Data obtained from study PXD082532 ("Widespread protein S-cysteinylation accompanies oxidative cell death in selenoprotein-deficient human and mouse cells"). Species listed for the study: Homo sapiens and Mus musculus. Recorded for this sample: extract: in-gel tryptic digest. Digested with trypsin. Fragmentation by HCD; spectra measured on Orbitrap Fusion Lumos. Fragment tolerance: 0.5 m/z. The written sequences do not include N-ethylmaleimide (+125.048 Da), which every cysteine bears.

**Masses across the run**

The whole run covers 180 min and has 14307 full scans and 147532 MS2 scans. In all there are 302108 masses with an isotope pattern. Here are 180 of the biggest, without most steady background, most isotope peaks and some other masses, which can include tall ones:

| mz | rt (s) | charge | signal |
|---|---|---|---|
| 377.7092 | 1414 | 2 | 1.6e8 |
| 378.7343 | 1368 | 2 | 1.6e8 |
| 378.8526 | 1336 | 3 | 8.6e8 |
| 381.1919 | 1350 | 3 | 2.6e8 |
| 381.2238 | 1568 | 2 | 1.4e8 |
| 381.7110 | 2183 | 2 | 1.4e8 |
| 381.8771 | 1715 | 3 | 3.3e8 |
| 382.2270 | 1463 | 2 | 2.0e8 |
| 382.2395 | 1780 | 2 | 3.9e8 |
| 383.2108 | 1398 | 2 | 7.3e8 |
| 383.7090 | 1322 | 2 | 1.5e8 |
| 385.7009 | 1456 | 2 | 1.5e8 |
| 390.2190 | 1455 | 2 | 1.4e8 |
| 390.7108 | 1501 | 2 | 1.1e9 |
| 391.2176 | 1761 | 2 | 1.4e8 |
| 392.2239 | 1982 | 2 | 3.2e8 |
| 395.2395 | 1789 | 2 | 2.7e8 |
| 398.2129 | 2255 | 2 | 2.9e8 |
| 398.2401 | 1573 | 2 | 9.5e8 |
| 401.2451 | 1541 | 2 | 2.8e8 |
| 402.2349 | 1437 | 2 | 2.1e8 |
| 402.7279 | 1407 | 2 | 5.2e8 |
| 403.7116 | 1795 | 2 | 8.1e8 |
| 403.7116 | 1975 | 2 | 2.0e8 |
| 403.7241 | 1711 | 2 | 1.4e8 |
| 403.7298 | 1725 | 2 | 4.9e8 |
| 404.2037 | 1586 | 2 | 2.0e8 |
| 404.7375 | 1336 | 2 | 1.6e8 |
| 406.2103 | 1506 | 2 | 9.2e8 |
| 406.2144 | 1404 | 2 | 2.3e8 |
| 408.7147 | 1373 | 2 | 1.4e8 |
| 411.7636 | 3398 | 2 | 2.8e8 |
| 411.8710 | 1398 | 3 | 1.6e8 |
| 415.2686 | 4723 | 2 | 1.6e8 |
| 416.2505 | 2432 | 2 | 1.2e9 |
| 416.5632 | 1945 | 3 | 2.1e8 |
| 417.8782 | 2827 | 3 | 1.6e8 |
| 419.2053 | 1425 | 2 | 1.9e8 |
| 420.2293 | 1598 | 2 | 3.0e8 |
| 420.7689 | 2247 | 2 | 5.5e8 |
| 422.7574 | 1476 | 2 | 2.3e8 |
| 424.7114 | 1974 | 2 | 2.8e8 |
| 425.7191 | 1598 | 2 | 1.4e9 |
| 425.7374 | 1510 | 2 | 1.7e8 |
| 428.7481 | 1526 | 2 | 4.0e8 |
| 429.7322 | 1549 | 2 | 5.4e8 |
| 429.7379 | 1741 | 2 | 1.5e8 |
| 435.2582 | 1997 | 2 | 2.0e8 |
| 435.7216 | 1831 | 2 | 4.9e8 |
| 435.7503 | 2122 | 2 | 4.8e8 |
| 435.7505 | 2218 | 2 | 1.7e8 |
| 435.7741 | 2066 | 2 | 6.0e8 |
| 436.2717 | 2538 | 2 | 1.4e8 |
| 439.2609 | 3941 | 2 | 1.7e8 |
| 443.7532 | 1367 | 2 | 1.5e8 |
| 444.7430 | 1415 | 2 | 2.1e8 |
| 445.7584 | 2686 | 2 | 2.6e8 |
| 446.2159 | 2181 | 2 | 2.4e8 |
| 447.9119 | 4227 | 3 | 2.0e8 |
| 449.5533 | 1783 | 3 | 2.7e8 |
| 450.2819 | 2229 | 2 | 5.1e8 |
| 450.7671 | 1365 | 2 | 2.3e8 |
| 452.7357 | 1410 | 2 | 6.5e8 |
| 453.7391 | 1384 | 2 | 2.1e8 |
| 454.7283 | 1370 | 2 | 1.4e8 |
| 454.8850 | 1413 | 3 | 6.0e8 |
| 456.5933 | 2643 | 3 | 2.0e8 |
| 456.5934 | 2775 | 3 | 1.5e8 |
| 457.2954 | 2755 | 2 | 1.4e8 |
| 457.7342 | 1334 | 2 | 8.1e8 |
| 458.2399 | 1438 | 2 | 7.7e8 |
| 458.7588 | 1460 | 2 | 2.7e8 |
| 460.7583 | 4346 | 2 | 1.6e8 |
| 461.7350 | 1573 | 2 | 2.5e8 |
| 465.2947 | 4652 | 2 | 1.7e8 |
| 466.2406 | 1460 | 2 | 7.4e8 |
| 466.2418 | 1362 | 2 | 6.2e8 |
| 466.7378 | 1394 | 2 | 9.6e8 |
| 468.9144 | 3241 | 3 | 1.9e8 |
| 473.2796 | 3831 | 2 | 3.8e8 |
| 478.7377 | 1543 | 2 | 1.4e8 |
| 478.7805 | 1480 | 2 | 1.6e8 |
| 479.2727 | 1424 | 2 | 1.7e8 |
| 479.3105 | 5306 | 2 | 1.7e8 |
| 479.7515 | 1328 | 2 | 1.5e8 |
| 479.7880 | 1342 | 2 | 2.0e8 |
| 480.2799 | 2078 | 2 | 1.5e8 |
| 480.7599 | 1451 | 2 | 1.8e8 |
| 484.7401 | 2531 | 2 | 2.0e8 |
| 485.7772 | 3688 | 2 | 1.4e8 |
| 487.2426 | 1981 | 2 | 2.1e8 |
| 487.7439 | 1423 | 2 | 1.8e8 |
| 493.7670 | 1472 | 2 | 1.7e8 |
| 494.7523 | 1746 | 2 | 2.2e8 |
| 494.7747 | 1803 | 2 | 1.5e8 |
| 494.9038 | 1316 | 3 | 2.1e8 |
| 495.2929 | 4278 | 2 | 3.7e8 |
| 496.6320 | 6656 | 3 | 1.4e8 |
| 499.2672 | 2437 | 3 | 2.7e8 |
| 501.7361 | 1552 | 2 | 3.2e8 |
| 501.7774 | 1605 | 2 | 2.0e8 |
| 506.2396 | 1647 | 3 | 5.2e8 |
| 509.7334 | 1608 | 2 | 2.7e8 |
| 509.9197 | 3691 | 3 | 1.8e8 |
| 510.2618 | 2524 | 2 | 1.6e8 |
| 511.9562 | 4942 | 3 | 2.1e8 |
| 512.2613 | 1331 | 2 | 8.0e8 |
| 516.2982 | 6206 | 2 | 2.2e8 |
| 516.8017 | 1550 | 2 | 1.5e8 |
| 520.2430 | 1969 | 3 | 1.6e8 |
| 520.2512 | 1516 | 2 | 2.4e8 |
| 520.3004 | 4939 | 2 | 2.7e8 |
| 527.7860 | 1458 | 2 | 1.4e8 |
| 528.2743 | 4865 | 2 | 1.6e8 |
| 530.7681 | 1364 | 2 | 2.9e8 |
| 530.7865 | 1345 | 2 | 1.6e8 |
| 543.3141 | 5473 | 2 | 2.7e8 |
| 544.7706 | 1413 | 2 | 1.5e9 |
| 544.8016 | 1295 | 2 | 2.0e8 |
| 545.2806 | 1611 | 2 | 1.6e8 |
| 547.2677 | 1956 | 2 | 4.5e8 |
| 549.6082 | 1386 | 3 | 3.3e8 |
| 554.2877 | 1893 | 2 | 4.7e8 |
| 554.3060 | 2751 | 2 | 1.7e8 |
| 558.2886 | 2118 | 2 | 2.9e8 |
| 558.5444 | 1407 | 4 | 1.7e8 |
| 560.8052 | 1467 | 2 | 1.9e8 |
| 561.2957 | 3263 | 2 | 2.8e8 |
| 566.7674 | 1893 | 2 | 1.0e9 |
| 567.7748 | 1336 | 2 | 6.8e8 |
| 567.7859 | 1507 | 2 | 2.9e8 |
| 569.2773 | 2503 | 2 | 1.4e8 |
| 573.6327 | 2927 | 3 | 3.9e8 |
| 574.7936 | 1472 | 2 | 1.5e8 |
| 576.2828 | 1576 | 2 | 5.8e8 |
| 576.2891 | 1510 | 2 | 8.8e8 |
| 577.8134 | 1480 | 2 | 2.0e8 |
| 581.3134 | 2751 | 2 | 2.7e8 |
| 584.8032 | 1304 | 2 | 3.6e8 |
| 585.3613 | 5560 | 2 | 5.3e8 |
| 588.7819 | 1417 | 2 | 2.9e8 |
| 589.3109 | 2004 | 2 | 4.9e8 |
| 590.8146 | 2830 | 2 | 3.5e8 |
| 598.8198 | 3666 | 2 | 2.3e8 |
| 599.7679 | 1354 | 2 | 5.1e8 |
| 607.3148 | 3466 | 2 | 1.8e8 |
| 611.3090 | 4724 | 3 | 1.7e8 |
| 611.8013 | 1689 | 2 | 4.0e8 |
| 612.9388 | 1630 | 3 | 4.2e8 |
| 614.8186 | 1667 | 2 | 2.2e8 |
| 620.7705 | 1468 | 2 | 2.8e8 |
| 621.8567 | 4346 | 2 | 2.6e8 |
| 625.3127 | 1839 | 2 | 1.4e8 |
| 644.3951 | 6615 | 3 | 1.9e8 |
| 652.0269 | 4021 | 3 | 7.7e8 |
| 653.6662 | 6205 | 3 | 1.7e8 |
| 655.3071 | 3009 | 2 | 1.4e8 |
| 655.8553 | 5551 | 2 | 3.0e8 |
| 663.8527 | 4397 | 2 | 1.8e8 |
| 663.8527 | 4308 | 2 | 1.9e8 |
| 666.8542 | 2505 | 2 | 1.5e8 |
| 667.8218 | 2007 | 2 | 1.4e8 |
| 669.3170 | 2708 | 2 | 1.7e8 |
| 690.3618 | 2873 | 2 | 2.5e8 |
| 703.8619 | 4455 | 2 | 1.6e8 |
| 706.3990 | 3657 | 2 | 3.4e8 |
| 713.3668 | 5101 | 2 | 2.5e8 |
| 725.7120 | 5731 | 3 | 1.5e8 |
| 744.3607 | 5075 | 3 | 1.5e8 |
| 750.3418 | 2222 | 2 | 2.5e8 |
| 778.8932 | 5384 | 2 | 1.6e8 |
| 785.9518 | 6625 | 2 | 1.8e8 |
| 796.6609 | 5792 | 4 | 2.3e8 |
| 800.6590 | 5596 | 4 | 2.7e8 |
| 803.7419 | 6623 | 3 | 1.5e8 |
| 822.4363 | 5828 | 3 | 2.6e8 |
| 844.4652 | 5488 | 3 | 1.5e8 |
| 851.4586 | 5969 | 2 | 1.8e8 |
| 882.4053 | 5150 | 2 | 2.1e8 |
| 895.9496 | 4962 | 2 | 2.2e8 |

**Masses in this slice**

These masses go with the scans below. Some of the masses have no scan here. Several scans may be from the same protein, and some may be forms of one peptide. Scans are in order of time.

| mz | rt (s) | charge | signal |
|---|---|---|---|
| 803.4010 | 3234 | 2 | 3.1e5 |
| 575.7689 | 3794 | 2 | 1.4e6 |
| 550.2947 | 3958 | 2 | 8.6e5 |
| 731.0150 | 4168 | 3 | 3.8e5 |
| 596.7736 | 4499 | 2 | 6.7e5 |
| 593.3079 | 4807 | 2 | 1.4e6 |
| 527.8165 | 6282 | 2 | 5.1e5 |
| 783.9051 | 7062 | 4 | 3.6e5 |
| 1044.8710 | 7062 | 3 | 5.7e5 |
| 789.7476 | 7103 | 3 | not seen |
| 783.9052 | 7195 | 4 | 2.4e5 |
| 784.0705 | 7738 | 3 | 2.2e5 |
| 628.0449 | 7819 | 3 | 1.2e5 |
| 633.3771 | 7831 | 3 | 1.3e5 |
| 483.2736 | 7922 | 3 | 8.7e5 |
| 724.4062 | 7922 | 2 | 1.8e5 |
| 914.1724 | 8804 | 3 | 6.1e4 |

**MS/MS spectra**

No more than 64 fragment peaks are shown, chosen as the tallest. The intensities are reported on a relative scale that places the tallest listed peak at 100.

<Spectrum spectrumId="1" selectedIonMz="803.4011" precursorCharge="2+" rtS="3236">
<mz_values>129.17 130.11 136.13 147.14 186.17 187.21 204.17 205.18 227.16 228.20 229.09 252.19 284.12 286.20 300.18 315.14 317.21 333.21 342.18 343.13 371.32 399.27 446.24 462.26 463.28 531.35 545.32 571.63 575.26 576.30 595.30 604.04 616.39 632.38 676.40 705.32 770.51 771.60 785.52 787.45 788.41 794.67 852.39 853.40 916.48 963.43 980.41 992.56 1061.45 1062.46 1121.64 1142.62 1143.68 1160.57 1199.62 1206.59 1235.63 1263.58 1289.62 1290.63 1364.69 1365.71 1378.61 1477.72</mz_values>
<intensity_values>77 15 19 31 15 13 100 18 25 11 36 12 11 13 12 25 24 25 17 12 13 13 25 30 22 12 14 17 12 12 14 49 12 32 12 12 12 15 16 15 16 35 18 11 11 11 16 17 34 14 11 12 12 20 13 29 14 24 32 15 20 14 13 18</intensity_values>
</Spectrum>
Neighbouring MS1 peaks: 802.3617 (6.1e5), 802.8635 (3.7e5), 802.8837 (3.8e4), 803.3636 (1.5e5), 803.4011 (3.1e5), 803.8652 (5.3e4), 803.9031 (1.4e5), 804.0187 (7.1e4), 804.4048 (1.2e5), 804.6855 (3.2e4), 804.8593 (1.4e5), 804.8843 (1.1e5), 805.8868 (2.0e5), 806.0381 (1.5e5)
Best candidate: KIENCNYAVELGK
Match confidence: 0.50
Other possibilities: KLENCNYAVELGK 0.50
From: Plastin-2 (LCP1, P13796, Homo sapiens) (or a close relative)
Marked peaks (top candidate): 204.17 -> y2 | 129.17 -> y1-H2O | 794.67 -> prec-H2O^2+ | 1061.45 -> b8 | 1289.62 -> b10 | 147.14 -> y1 | 446.24 -> y4 | 317.21 -> y3 | 1364.69 -> y11 | 1160.57 -> b9 | 136.13 -> immonium Y | 1477.72 -> y12 | 186.17 -> y2-H2O | 1290.63 -> b10 isotope | 1365.71 -> y11 isotope | 545.32 -> y5 | 1235.63 -> y10 | 1062.46 -> b8 isotope | 371.32 -> b3 | 1142.62 -> b9-H2O | 616.39 -> y6 | 531.35 -> b8^2+ | 300.18 -> y3-NH3 | 1121.64 -> y9

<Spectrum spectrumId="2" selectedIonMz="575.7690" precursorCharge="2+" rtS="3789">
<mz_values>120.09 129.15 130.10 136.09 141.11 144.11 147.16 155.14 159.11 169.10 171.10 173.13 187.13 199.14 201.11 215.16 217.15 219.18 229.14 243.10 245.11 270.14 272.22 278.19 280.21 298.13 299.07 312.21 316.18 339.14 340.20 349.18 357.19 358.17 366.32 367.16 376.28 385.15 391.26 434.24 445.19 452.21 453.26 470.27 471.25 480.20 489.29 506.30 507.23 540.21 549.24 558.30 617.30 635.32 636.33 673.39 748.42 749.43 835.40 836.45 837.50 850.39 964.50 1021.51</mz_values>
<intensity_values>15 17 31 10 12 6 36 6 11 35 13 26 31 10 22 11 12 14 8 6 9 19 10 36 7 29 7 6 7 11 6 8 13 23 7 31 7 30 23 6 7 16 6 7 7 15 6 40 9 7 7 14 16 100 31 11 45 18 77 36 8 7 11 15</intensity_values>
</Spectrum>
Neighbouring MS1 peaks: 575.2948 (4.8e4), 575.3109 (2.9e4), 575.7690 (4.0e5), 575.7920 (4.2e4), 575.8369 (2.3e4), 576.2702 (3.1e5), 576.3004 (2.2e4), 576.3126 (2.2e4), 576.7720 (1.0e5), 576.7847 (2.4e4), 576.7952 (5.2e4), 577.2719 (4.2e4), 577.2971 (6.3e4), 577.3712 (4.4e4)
Best candidate: EGESLEDLMK
Match confidence: 0.99
Other possibilities: none close
From: Plastin-2 (LCP1, P13796, Homo sapiens)
Marked peaks: 635.32 -> y5 | 835.40 -> y7 | 748.42 -> y6 | 506.30 -> y4 | 147.16 -> y1 | 278.19 -> y2 | 836.45 -> y7 isotope | 169.10 -> b2-H2O | 130.10 -> y1-NH3 | 187.13 -> b2 | 636.33 -> y5 isotope | 385.15 -> b4-H2O | 298.13 -> b3-H2O | 391.26 -> y3 | 749.43 -> y6 isotope | 129.15 -> y1-H2O | 617.30 -> y5-H2O or a6 | 1021.51 -> y9 | 964.50 -> y8 | 159.11 -> a2 | 507.23 -> y4 isotope | 316.18 -> b3 | 489.29 -> y4-NH3

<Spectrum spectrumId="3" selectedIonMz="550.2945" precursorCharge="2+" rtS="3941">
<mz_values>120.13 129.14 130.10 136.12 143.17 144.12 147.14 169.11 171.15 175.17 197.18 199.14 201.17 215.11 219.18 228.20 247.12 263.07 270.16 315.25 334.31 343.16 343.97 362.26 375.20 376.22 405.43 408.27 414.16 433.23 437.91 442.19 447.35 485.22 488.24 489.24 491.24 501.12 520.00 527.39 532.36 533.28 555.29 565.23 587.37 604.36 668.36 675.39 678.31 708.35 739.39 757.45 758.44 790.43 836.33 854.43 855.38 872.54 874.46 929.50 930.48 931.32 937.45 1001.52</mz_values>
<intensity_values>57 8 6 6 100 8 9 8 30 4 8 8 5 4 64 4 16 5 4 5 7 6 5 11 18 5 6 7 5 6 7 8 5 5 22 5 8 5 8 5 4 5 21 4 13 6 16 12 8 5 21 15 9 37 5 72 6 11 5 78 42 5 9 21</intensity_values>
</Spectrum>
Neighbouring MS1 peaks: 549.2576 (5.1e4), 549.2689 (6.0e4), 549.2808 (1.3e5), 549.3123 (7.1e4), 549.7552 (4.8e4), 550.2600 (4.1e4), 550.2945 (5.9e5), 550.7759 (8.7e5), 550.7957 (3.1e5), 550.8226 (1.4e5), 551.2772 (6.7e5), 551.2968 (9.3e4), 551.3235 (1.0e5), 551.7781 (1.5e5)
Best candidate: AVGDGIVLCK
Match confidence: 0.99
Other possibilities: none close
From: Plastin-2 (LCP1, P13796, Homo sapiens) (or a close relative)
Marked peaks: 143.17 -> a2 | 929.50 -> y8 | 930.48 -> y8 isotope | 171.15 -> b2 | 488.24 -> y3 | 739.39 -> y6-H2O | 375.20 -> y2 | 757.45 -> y6 | 587.37 -> y4 | 872.54 -> y7 | 147.14 -> y1 | 758.44 -> y6 isotope | 129.14 -> y1-H2O | 343.16 -> b4 | 315.25 -> a4 | 489.24 -> y3 isotope | 376.22 -> y2 isotope | 228.20 -> b3

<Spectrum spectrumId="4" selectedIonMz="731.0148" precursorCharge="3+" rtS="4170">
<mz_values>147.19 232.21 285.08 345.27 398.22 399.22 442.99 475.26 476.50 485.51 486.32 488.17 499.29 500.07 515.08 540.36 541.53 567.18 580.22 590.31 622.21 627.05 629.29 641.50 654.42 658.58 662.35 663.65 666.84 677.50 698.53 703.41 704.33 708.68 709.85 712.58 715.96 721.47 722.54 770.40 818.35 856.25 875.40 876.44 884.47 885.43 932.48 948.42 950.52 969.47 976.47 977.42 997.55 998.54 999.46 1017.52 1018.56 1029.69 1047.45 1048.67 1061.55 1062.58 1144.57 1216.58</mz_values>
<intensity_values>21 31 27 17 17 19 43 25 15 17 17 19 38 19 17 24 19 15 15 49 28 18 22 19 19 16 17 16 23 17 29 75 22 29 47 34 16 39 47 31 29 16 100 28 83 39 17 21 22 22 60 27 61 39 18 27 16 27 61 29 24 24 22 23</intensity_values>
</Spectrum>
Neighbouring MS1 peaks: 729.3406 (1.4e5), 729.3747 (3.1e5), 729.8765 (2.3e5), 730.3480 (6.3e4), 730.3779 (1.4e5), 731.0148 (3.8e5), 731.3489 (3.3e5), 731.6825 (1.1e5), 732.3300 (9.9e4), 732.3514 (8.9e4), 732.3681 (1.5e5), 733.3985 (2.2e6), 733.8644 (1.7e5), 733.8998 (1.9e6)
Best candidate: [Acetyl]-VREITENLM[Oxidation]ATGDLDQDGR
Match confidence: 0.55
Other possibilities: none close
From: Plastin-2 (LCP1, P13796, Homo sapiens), if the peptide is right
Marked peaks: 875.40 -> y8 | 884.47 -> b7 | 703.41 -> y6 | 997.55 -> b8 | 1047.45 -> y10 | 976.47 -> y9 | 590.31 -> y5 | 442.99 -> b7^2+ | 998.54 -> b8 isotope | 885.43 -> b7 isotope | 499.29 -> b8^2+ | 232.21 -> y2 | 770.40 -> b6 | 818.35 -> y7 | 876.44 -> y8 isotope | 977.42 -> y9 isotope | 475.26 -> y4 | 540.36 -> b4 | 704.33 -> y6 isotope | 1144.57 -> b9 | 399.22 -> a3 | 654.42 -> y12^2+ | 641.50 -> b5

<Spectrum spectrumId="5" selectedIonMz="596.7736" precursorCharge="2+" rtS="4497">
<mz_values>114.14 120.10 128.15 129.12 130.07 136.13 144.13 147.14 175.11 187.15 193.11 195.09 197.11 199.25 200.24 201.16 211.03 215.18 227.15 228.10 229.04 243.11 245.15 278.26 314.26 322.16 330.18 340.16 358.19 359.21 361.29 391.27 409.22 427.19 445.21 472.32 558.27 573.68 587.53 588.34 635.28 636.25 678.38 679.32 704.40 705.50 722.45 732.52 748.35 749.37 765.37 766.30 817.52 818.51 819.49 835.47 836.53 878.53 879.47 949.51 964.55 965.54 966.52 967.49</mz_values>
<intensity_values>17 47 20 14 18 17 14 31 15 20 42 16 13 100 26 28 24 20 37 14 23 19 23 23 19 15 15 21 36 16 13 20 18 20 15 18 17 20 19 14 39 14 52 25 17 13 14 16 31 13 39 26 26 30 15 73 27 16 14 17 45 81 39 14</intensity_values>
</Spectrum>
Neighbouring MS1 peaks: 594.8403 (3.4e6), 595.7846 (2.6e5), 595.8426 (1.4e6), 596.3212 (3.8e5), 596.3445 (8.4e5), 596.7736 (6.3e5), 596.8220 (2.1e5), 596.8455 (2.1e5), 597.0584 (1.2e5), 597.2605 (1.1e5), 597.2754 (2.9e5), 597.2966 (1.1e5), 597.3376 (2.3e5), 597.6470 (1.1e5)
Relative to scan 2, this peptide measures about 42.01 Da heavier. Recurring here: that scan's y1, y2, y3, y5, y6, y7 and y8. Moved by the same mass: that scan's b2 to 229.04, b3 to 358.19.
Best candidate: [Acetyl]-EGESLEDLMK
Match confidence: 0.80
Other possibilities: none close
From: Plastin-2 (LCP1, P13796, Homo sapiens), if the peptide is right
Marked peaks: 835.47 -> y7 | 964.55 -> y8 | 635.28 -> y5 | 358.19 -> b3 | 748.35 -> y6 | 147.14 -> y1 | 201.16 -> a2 | 836.53 -> y7 isotope | 211.03 -> b2-H2O | 278.26 -> y2 | 229.04 -> b2 | 340.16 -> b3-H2O | 391.27 -> y3 | 427.19 -> b4-H2O | 130.07 -> y1-NH3 | 558.27 -> b5 | 330.18 -> a3 | 445.21 -> b4 | 144.13 -> a1 | 636.25 -> y5 isotope | 749.37 -> y6 isotope

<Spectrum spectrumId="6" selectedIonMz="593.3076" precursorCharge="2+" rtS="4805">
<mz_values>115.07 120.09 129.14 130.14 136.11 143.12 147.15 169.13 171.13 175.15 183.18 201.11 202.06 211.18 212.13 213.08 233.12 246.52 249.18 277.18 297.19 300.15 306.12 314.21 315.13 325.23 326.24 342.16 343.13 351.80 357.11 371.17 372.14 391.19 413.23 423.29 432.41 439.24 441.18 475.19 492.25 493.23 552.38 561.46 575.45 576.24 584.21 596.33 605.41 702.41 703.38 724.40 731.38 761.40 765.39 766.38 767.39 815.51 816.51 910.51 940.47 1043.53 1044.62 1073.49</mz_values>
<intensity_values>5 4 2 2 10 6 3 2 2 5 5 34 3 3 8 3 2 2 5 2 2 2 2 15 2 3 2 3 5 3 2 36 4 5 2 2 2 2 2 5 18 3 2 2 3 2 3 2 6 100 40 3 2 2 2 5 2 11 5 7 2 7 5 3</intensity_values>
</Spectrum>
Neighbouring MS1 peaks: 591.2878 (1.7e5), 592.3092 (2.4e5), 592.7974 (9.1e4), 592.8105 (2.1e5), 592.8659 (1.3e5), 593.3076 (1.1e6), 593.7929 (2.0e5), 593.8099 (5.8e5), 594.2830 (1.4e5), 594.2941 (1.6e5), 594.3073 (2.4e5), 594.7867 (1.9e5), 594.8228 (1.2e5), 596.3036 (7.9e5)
Best candidate: AACLPLPGYR
Match confidence: 0.99
Other possibilities: none close
From: Plastin-2 (LCP1, P13796, Homo sapiens)
Marked peaks: 702.41 -> y6 | 703.38 -> y6 isotope | 371.17 -> b3 | 492.25 -> y4 | 815.51 -> y7 | 136.11 -> immonium Y | 1043.53 -> y8 | 143.12 -> b2 | 605.41 -> y5 | 816.51 -> y7 isotope | 343.13 -> a3 | 175.15 -> y1 | 115.07 -> a2 | 475.19 -> y4-NH3 | 1044.62 -> y8 isotope | 372.14 -> b3 isotope | 351.80 -> y6^2+ | 493.23 -> y4 isotope

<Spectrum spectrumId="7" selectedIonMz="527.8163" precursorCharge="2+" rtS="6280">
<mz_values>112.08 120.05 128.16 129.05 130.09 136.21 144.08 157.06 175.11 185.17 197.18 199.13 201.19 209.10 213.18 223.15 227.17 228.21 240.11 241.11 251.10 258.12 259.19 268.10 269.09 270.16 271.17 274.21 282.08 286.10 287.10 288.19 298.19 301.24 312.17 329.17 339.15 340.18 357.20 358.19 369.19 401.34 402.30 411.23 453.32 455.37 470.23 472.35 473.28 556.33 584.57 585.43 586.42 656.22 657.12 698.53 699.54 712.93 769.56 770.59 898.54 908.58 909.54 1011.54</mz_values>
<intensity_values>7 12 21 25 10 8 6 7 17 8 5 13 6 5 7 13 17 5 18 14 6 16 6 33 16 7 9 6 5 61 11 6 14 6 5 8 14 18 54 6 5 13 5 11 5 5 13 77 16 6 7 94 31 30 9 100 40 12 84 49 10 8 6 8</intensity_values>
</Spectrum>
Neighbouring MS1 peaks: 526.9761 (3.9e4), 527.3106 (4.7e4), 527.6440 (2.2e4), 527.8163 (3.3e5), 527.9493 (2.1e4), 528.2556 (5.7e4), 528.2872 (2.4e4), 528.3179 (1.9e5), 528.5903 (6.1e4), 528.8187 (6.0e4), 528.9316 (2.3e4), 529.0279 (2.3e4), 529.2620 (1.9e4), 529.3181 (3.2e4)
Best candidate: [Acetyl]-NEALIALLR
Match confidence: 0.75
Other possibilities: none close
From: Plastin-2 (LCP1, P13796, Homo sapiens), if the peptide is right
Marked peaks: 698.53 -> y6 | 585.43 -> y5 | 769.56 -> y7 | 472.35 -> y4 | 286.10 -> b2 | 357.20 -> b3 | 770.59 -> y7 isotope | 699.54 -> y6 isotope | 268.10 -> b2-H2O | 586.42 -> y5 isotope | 129.05 -> a1 | 340.18 -> b3-NH3 | 175.11 -> y1 | 258.12 -> a2 | 473.28 -> y4 isotope | 339.15 -> b3-H2O | 470.23 -> b4 | 401.34 -> y3 | 898.54 -> y8 | 271.17 -> y2-NH3 | 329.17 -> a3 | 157.06 -> b1 | 358.19 -> b3 isotope | 288.19 -> y2 | 455.37 -> y4-NH3 | 453.32 -> b4-NH3

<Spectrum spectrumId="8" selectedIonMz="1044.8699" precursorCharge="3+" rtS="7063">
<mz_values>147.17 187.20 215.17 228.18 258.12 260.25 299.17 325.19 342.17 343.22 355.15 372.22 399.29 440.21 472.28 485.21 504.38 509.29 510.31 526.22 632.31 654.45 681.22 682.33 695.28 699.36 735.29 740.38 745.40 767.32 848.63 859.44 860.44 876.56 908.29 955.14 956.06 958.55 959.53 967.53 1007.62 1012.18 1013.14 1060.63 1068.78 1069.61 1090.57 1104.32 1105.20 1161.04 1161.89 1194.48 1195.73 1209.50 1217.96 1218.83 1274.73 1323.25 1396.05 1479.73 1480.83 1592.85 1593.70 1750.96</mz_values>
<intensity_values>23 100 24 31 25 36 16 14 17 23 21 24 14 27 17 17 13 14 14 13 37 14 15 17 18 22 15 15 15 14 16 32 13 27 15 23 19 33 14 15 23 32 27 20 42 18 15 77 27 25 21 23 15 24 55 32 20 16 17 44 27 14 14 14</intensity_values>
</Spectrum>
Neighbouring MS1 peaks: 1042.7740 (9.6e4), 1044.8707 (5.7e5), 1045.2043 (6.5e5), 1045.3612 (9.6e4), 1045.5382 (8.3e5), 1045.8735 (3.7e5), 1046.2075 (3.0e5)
Best candidate: TIQENLNLALNSASAIGCHVVNIGAEDLK
Match confidence: 0.99
Other possibilities: none close
From: Plastin-2 (LCP1, P13796, Homo sapiens)
Marked peaks: 187.20 -> a2 | 1104.32 -> y21^2+ | 1217.96 -> y23^2+ | 1479.73 -> y13 | 1068.78 -> y20^2+ | 632.31 -> y6 | 260.25 -> y2 | 958.55 -> y9 | 859.44 -> y8 | 1012.18 -> y19^2+ | 1480.83 -> y13 isotope | 1161.04 -> y22^2+ | 215.17 -> b2 | 955.14 -> y18^2+ | 147.17 -> y1 | 1194.48 -> b22^2+ or y11 | 343.22 -> b3 | 699.36 -> b6 | 472.28 -> b4 | 682.33 -> b6-NH3 | 1396.05 -> y26^2+ | 745.40 -> y7 | 740.38 -> y13^2+ | 735.29 -> b14^2+ | 325.19 -> b3-H2O | 1592.85 -> y14 | 1593.70 -> y14 isotope | 959.53 -> y9 isotope | 1750.96 -> y16 | 504.38 -> y4 | 860.44 -> y8 isotope

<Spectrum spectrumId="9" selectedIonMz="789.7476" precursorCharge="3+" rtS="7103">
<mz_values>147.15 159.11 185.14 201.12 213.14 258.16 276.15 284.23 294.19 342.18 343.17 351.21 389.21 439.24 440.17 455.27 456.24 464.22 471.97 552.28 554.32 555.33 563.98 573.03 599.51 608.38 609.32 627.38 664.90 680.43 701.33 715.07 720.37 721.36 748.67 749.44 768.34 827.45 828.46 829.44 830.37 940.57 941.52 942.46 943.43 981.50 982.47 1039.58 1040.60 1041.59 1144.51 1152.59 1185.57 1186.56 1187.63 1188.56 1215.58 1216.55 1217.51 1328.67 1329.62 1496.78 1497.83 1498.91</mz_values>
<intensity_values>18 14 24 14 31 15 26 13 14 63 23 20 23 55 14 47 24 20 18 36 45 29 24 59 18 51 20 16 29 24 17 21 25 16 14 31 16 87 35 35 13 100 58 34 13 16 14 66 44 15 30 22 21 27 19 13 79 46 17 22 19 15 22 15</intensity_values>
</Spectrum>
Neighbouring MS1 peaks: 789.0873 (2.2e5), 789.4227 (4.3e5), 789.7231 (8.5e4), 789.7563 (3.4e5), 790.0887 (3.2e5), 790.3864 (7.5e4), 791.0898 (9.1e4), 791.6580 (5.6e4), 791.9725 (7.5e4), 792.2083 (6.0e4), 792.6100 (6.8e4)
Best candidate: VNHLYSDLSDALVIFQLYEK
Match confidence: 0.99
Other possibilities: none close
From: Plastin-2 (LCP1, P13796, Homo sapiens)
Marked peaks: 940.57 -> y7 | 827.45 -> y6 | 1215.58 -> b11 | 1039.58 -> y8 | 573.03 -> b10^2+ | 941.52 -> y7 isotope | 439.24 -> y3 | 608.38 -> b11^2+ | 1216.55 -> b11 isotope | 1040.60 -> y8 isotope | 552.28 -> y4 | 829.44 -> b7 | 828.46 -> y6 isotope | 1144.51 -> b10 | 664.90 -> b12^2+ | 276.15 -> y2 | 563.98 -> b10-H2O^2+ | 680.43 -> y5 | 1152.59 -> y9 | 1328.67 -> b12 | 351.21 -> b3 | 464.22 -> b4 | 1329.62 -> b12 isotope | 471.97 -> b8^2+ | 147.15 -> y1 | 599.51 -> b11-H2O^2+ | 627.38 -> b5 | 258.16 -> y2-H2O | 440.17 -> y3 isotope | 830.37 -> b7 isotope

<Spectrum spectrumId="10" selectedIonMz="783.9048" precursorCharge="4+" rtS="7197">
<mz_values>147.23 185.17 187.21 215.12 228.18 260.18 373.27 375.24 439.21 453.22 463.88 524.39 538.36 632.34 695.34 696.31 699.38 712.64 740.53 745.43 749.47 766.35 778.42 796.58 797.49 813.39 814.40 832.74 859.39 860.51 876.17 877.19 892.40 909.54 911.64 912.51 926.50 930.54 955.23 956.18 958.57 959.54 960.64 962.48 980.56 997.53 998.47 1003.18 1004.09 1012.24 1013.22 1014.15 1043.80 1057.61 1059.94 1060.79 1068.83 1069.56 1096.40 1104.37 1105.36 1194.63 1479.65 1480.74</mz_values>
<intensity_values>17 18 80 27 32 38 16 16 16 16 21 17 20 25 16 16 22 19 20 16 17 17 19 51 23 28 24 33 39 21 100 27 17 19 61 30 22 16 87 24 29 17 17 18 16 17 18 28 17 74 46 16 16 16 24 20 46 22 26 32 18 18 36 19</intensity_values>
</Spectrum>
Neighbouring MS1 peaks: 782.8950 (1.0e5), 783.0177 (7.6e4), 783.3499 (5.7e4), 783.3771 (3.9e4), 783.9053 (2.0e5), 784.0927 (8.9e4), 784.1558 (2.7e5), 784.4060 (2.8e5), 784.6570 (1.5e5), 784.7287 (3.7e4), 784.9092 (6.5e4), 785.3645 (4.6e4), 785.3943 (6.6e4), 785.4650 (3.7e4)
Same neutral mass as scan 8, in a different charge state, but 2 min later. Shared peaks include that scan's y8, y9, y13, y13^2+, y18^2+, y19^2+, y20^2+ and y21^2+.
Best candidate: TIQENLNLALNSASAIGCHVVNIGAEDLK
Match confidence: 0.99
Other possibilities: none close
From: Plastin-2 (LCP1, P13796, Homo sapiens)
Marked peaks: 876.17 -> y16^2+ | 955.23 -> y18^2+ | 187.21 -> a2 | 1012.24 -> y19^2+ | 911.64 -> y17^2+ | 1068.83 -> y20^2+ | 859.39 -> y8 | 260.18 -> y2 | 1479.65 -> y13 | 832.74 -> y15^2+ | 1104.37 -> y21^2+ | 958.57 -> y9 | 1003.18 -> y19-H2O^2+ | 813.39 -> b7 | 215.12 -> b2 | 632.34 -> y6 | 699.38 -> b6 | 926.50 -> b8 | 860.51 -> y8 isotope | 463.88 -> b8^2+ | 740.53 -> y13^2+ | 909.54 -> b8-NH3 | 1480.74 -> y13 isotope | 1194.63 -> y11 | 997.53 -> b9 | 147.23 -> y1 | 959.54 -> y9 isotope | 373.27 -> y7^2+ | 745.43 -> y7 | 1057.61 -> y10 | 375.24 -> y3 | 980.56 -> b9-NH3

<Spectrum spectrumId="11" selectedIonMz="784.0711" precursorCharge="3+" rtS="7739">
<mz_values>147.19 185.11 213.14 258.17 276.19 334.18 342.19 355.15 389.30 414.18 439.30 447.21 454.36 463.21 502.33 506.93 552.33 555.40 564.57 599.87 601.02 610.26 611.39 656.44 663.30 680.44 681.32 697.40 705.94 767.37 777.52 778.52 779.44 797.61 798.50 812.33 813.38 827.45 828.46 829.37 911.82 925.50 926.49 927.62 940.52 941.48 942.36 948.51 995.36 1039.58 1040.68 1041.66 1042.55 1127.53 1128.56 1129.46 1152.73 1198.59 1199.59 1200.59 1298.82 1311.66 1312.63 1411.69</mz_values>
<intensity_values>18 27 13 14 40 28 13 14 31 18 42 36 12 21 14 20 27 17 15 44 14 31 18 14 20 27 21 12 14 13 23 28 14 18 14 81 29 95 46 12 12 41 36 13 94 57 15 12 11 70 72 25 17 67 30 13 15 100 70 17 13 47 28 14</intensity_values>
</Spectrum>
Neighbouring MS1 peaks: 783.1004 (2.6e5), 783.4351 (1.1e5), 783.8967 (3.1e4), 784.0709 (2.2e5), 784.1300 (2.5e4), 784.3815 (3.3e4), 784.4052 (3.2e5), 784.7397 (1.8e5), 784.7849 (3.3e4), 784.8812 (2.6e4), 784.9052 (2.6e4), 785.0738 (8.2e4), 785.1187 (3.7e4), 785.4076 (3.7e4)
Best candidate: none found

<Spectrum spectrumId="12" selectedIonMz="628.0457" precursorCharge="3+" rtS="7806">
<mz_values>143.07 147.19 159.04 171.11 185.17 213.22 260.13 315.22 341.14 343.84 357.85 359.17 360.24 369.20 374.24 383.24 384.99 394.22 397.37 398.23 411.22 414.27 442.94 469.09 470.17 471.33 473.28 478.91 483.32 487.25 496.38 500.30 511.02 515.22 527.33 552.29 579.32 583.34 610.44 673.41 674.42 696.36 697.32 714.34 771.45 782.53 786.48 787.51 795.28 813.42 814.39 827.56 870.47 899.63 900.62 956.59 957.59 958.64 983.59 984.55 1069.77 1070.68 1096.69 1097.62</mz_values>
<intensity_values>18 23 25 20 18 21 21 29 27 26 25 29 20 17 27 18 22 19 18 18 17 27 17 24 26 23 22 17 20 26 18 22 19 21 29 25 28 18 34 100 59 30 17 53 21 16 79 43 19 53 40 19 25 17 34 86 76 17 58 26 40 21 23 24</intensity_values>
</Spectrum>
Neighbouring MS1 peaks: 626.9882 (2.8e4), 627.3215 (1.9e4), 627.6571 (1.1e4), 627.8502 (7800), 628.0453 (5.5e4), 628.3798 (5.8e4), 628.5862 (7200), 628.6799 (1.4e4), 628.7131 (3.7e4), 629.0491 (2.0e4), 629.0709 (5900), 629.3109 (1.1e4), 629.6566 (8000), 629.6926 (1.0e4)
Best candidate: [Delta:H(2)C(2)]-EGKPYLVLGLLWQVIK
Match confidence: 0.75
Other possibilities: none close
From: Plastin-2 (LCP1, P13796, Homo sapiens), if the peptide is right
Marked peaks: 673.41 -> y5 | 956.59 -> y8 | 786.48 -> y6 | 983.59 -> b9 | 714.34 -> b6 | 813.42 -> b7 | 787.51 -> y6 isotope | 1069.77 -> y9 | 696.36 -> b6-H2O | 359.17 -> y3 | 341.14 -> b3 | 487.25 -> y4 | 984.55 -> b9 isotope | 159.04 -> immonium W | 357.85 -> b6^2+ | 1096.69 -> b10 | 147.19 -> y1 | 771.45 -> y13^2+ | 1070.68 -> y9 isotope | 260.13 -> y2 | 171.11 -> b3^2+ | 483.32 -> b9-H2O^2+ | 185.17 -> a2 | 478.91 -> y8^2+ | 899.63 -> y7

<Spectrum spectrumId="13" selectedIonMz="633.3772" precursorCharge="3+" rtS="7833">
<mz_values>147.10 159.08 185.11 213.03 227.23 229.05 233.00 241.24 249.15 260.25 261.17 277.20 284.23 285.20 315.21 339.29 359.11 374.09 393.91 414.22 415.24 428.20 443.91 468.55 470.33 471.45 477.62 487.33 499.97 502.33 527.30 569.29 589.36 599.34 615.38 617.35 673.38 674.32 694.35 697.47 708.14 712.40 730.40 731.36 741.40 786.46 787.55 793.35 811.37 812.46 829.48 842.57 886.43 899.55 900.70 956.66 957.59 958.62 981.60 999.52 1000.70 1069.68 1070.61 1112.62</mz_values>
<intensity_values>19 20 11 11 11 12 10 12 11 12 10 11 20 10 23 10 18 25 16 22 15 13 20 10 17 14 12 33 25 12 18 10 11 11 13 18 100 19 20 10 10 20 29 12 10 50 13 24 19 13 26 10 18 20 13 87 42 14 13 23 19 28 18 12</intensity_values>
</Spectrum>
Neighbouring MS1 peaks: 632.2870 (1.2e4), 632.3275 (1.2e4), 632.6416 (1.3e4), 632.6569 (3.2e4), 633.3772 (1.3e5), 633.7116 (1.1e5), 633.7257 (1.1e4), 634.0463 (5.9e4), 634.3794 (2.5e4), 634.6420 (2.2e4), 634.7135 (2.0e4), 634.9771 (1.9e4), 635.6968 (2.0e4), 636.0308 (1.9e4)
Best candidate: [Acetyl]-EGKPYLVLGLLWQVIK
Match confidence: 0.70
Other possibilities: none close
From: Plastin-2 (LCP1, P13796, Homo sapiens), if the peptide is right
Marked peaks: 673.38 -> y5 | 956.66 -> y8 | 786.46 -> y6 | 957.59 -> y8 isotope | 487.33 -> y4 | 730.40 -> b6 | 1069.68 -> y9 | 829.48 -> b7 | 999.52 -> b9 | 899.55 -> y7 | 159.08 -> immonium W | 712.40 -> b6-H2O | 674.32 -> y5 isotope | 147.10 -> y1 | 617.35 -> b5 | 1070.61 -> y9 isotope | 393.91 -> y6^2+ | 787.55 -> y6 isotope | 900.70 -> y7 isotope | 731.36 -> b6 isotope | 1112.62 -> b10 | 229.05 -> b2 | 260.25 -> y2 | 697.47 -> b12-H2O^2+

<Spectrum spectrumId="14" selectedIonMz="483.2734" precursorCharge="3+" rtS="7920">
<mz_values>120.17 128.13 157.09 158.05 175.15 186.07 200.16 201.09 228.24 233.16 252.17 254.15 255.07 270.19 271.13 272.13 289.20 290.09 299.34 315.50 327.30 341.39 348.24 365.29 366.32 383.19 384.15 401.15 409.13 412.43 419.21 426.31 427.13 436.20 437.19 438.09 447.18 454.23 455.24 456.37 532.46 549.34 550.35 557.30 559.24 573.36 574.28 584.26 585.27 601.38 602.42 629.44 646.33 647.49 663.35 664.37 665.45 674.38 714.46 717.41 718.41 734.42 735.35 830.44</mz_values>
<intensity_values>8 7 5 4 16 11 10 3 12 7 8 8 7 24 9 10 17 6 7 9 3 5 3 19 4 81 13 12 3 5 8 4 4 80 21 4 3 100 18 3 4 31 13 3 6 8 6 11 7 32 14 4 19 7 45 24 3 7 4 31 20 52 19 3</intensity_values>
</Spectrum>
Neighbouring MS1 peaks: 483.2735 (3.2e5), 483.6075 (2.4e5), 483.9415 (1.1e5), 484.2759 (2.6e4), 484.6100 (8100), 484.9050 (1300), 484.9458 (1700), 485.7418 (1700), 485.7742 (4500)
Best candidate: [Acetyl]-LNLAFIANLFNR
Match confidence: 0.90
Other possibilities: none close
From: Plastin-2 (LCP1, P13796, Homo sapiens)
Marked peaks: 454.23 -> b4 | 383.19 -> b3 | 436.20 -> y3 | 734.42 -> y6 | 663.35 -> y5 | 601.38 -> b5 | 717.41 -> y6-NH3 | 549.34 -> y4 | 270.19 -> b2 | 664.37 -> y5 isotope | 437.19 -> y3 isotope | 735.35 -> y6 isotope | 365.29 -> b3-H2O | 646.33 -> y5-NH3 | 455.24 -> b4 isotope | 289.20 -> y2 | 175.15 -> y1 | 602.42 -> b5 isotope | 550.35 -> y4 isotope | 384.15 -> b3 isotope | 584.26 -> b5-NH3 | 272.13 -> y2-NH3 | 419.21 -> y3-NH3 | 573.36 -> a5 | 120.17 -> immonium F | 252.17 -> b2-H2O | 128.13 -> a1 | 647.49 -> y5-NH3 isotope | 157.09 -> y1-H2O | 714.46 -> b6 | 426.31 -> a4 | 830.44 -> y7-NH3

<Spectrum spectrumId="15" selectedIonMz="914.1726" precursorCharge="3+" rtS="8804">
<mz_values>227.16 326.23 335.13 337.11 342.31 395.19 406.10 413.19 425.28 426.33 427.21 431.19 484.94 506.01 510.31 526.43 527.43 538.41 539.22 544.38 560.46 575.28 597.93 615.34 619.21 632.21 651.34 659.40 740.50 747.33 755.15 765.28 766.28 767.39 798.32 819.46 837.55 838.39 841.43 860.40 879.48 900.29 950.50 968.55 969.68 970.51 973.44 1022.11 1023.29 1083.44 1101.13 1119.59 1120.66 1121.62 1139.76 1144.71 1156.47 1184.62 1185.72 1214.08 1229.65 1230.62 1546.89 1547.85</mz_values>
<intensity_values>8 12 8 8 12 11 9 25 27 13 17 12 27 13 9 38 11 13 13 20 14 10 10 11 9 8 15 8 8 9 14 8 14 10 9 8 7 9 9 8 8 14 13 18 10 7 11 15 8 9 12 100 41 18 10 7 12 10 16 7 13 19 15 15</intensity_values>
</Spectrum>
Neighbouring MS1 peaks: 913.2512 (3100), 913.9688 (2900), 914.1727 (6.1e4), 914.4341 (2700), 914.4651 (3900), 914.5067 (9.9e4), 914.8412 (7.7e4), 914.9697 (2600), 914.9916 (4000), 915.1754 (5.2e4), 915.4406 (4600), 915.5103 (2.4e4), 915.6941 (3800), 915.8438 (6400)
Best candidate: [Acetyl]-ISTSLPVLDLIDAIQPGSINYDLLK
Match confidence: 0.35
Other possibilities: none close
From: Plastin-2 (LCP1, P13796, Homo sapiens), if the peptide is right
Marked peaks: 1119.59 -> y10 | 1120.66 -> y10 isotope | 526.43 -> b5-H2O | 413.19 -> b4-H2O | 544.38 -> b5 | 1230.62 -> y11-NH3 | 968.55 -> b9 | 1547.85 -> y14 isotope | 1546.89 -> y14 | 651.34 -> y5 | 560.46 -> y10^2+ | 1229.65 -> y11-H2O | 950.50 -> b9-H2O | 326.23 -> b3-H2O or y5^2+ | 431.19 -> b4 | 527.43 -> b5-H2O isotope | 1184.62 -> b22^2+ | 969.68 -> b9 isotope | 747.33 -> y6-H2O or b14^2+ | 860.40 -> y7-H2O or b16^2+ | 879.48 -> b17-H2O^2+ | 740.50 -> b7 | 765.28 -> y6

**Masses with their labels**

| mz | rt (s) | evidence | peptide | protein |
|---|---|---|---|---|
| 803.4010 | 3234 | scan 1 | KIENCNYAVELGK (I or L uncertain) | LCP1 (or a close relative) |
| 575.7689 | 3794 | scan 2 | EGESLEDLMK | LCP1 |
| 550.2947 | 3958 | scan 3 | AVGDGIVLCK | LCP1 (or a close relative) |
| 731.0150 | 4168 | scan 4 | [Acetyl]-VREITENLM[Oxidation]ATGDLDQDGR (uncertain) | LCP1, if the peptide is right |
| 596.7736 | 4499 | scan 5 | [Acetyl]-EGESLEDLMK (uncertain) | LCP1, if the peptide is right |
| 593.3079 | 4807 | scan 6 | AACLPLPGYR | LCP1 |
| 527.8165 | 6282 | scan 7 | [Acetyl]-NEALIALLR (uncertain) | LCP1, if the peptide is right |
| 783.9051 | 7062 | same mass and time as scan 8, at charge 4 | TIQENLNLALNSASAIGCHVVNIGAEDLK | LCP1 |
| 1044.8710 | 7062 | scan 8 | TIQENLNLALNSASAIGCHVVNIGAEDLK | LCP1 |
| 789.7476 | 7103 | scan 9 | VNHLYSDLSDALVIFQLYEK | LCP1 |
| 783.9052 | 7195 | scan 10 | TIQENLNLALNSASAIGCHVVNIGAEDLK | LCP1 |
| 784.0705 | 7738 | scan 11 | no label | - |
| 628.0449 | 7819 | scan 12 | [Delta:H(2)C(2)]-EGKPYLVLGLLWQVIK (uncertain) | LCP1, if the peptide is right |
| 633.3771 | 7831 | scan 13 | [Acetyl]-EGKPYLVLGLLWQVIK (uncertain) | LCP1, if the peptide is right |
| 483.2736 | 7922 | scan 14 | [Acetyl]-LNLAFIANLFNR | LCP1 |
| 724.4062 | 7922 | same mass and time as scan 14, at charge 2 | [Acetyl]-LNLAFIANLFNR | LCP1 |
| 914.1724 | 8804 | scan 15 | [Acetyl]-ISTSLPVLDLIDAIQPGSINYDLLK (only a guess) | LCP1, if the peptide is right |

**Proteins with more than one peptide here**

- Scans 1, 2, 3, 6, 8, 9, 10 and 14: 7 peptides of Plastin-2 (LCP1, P13796, Homo sapiens). These scans cover residues 40-49, 156-165, 189-217, 254-263, 362-373, 413-432 and 456-468 of its 627 residues. 2 of the peptides could also come from a close relative. Scans 4, 5, 7, 12, 13 and 15 may belong here too.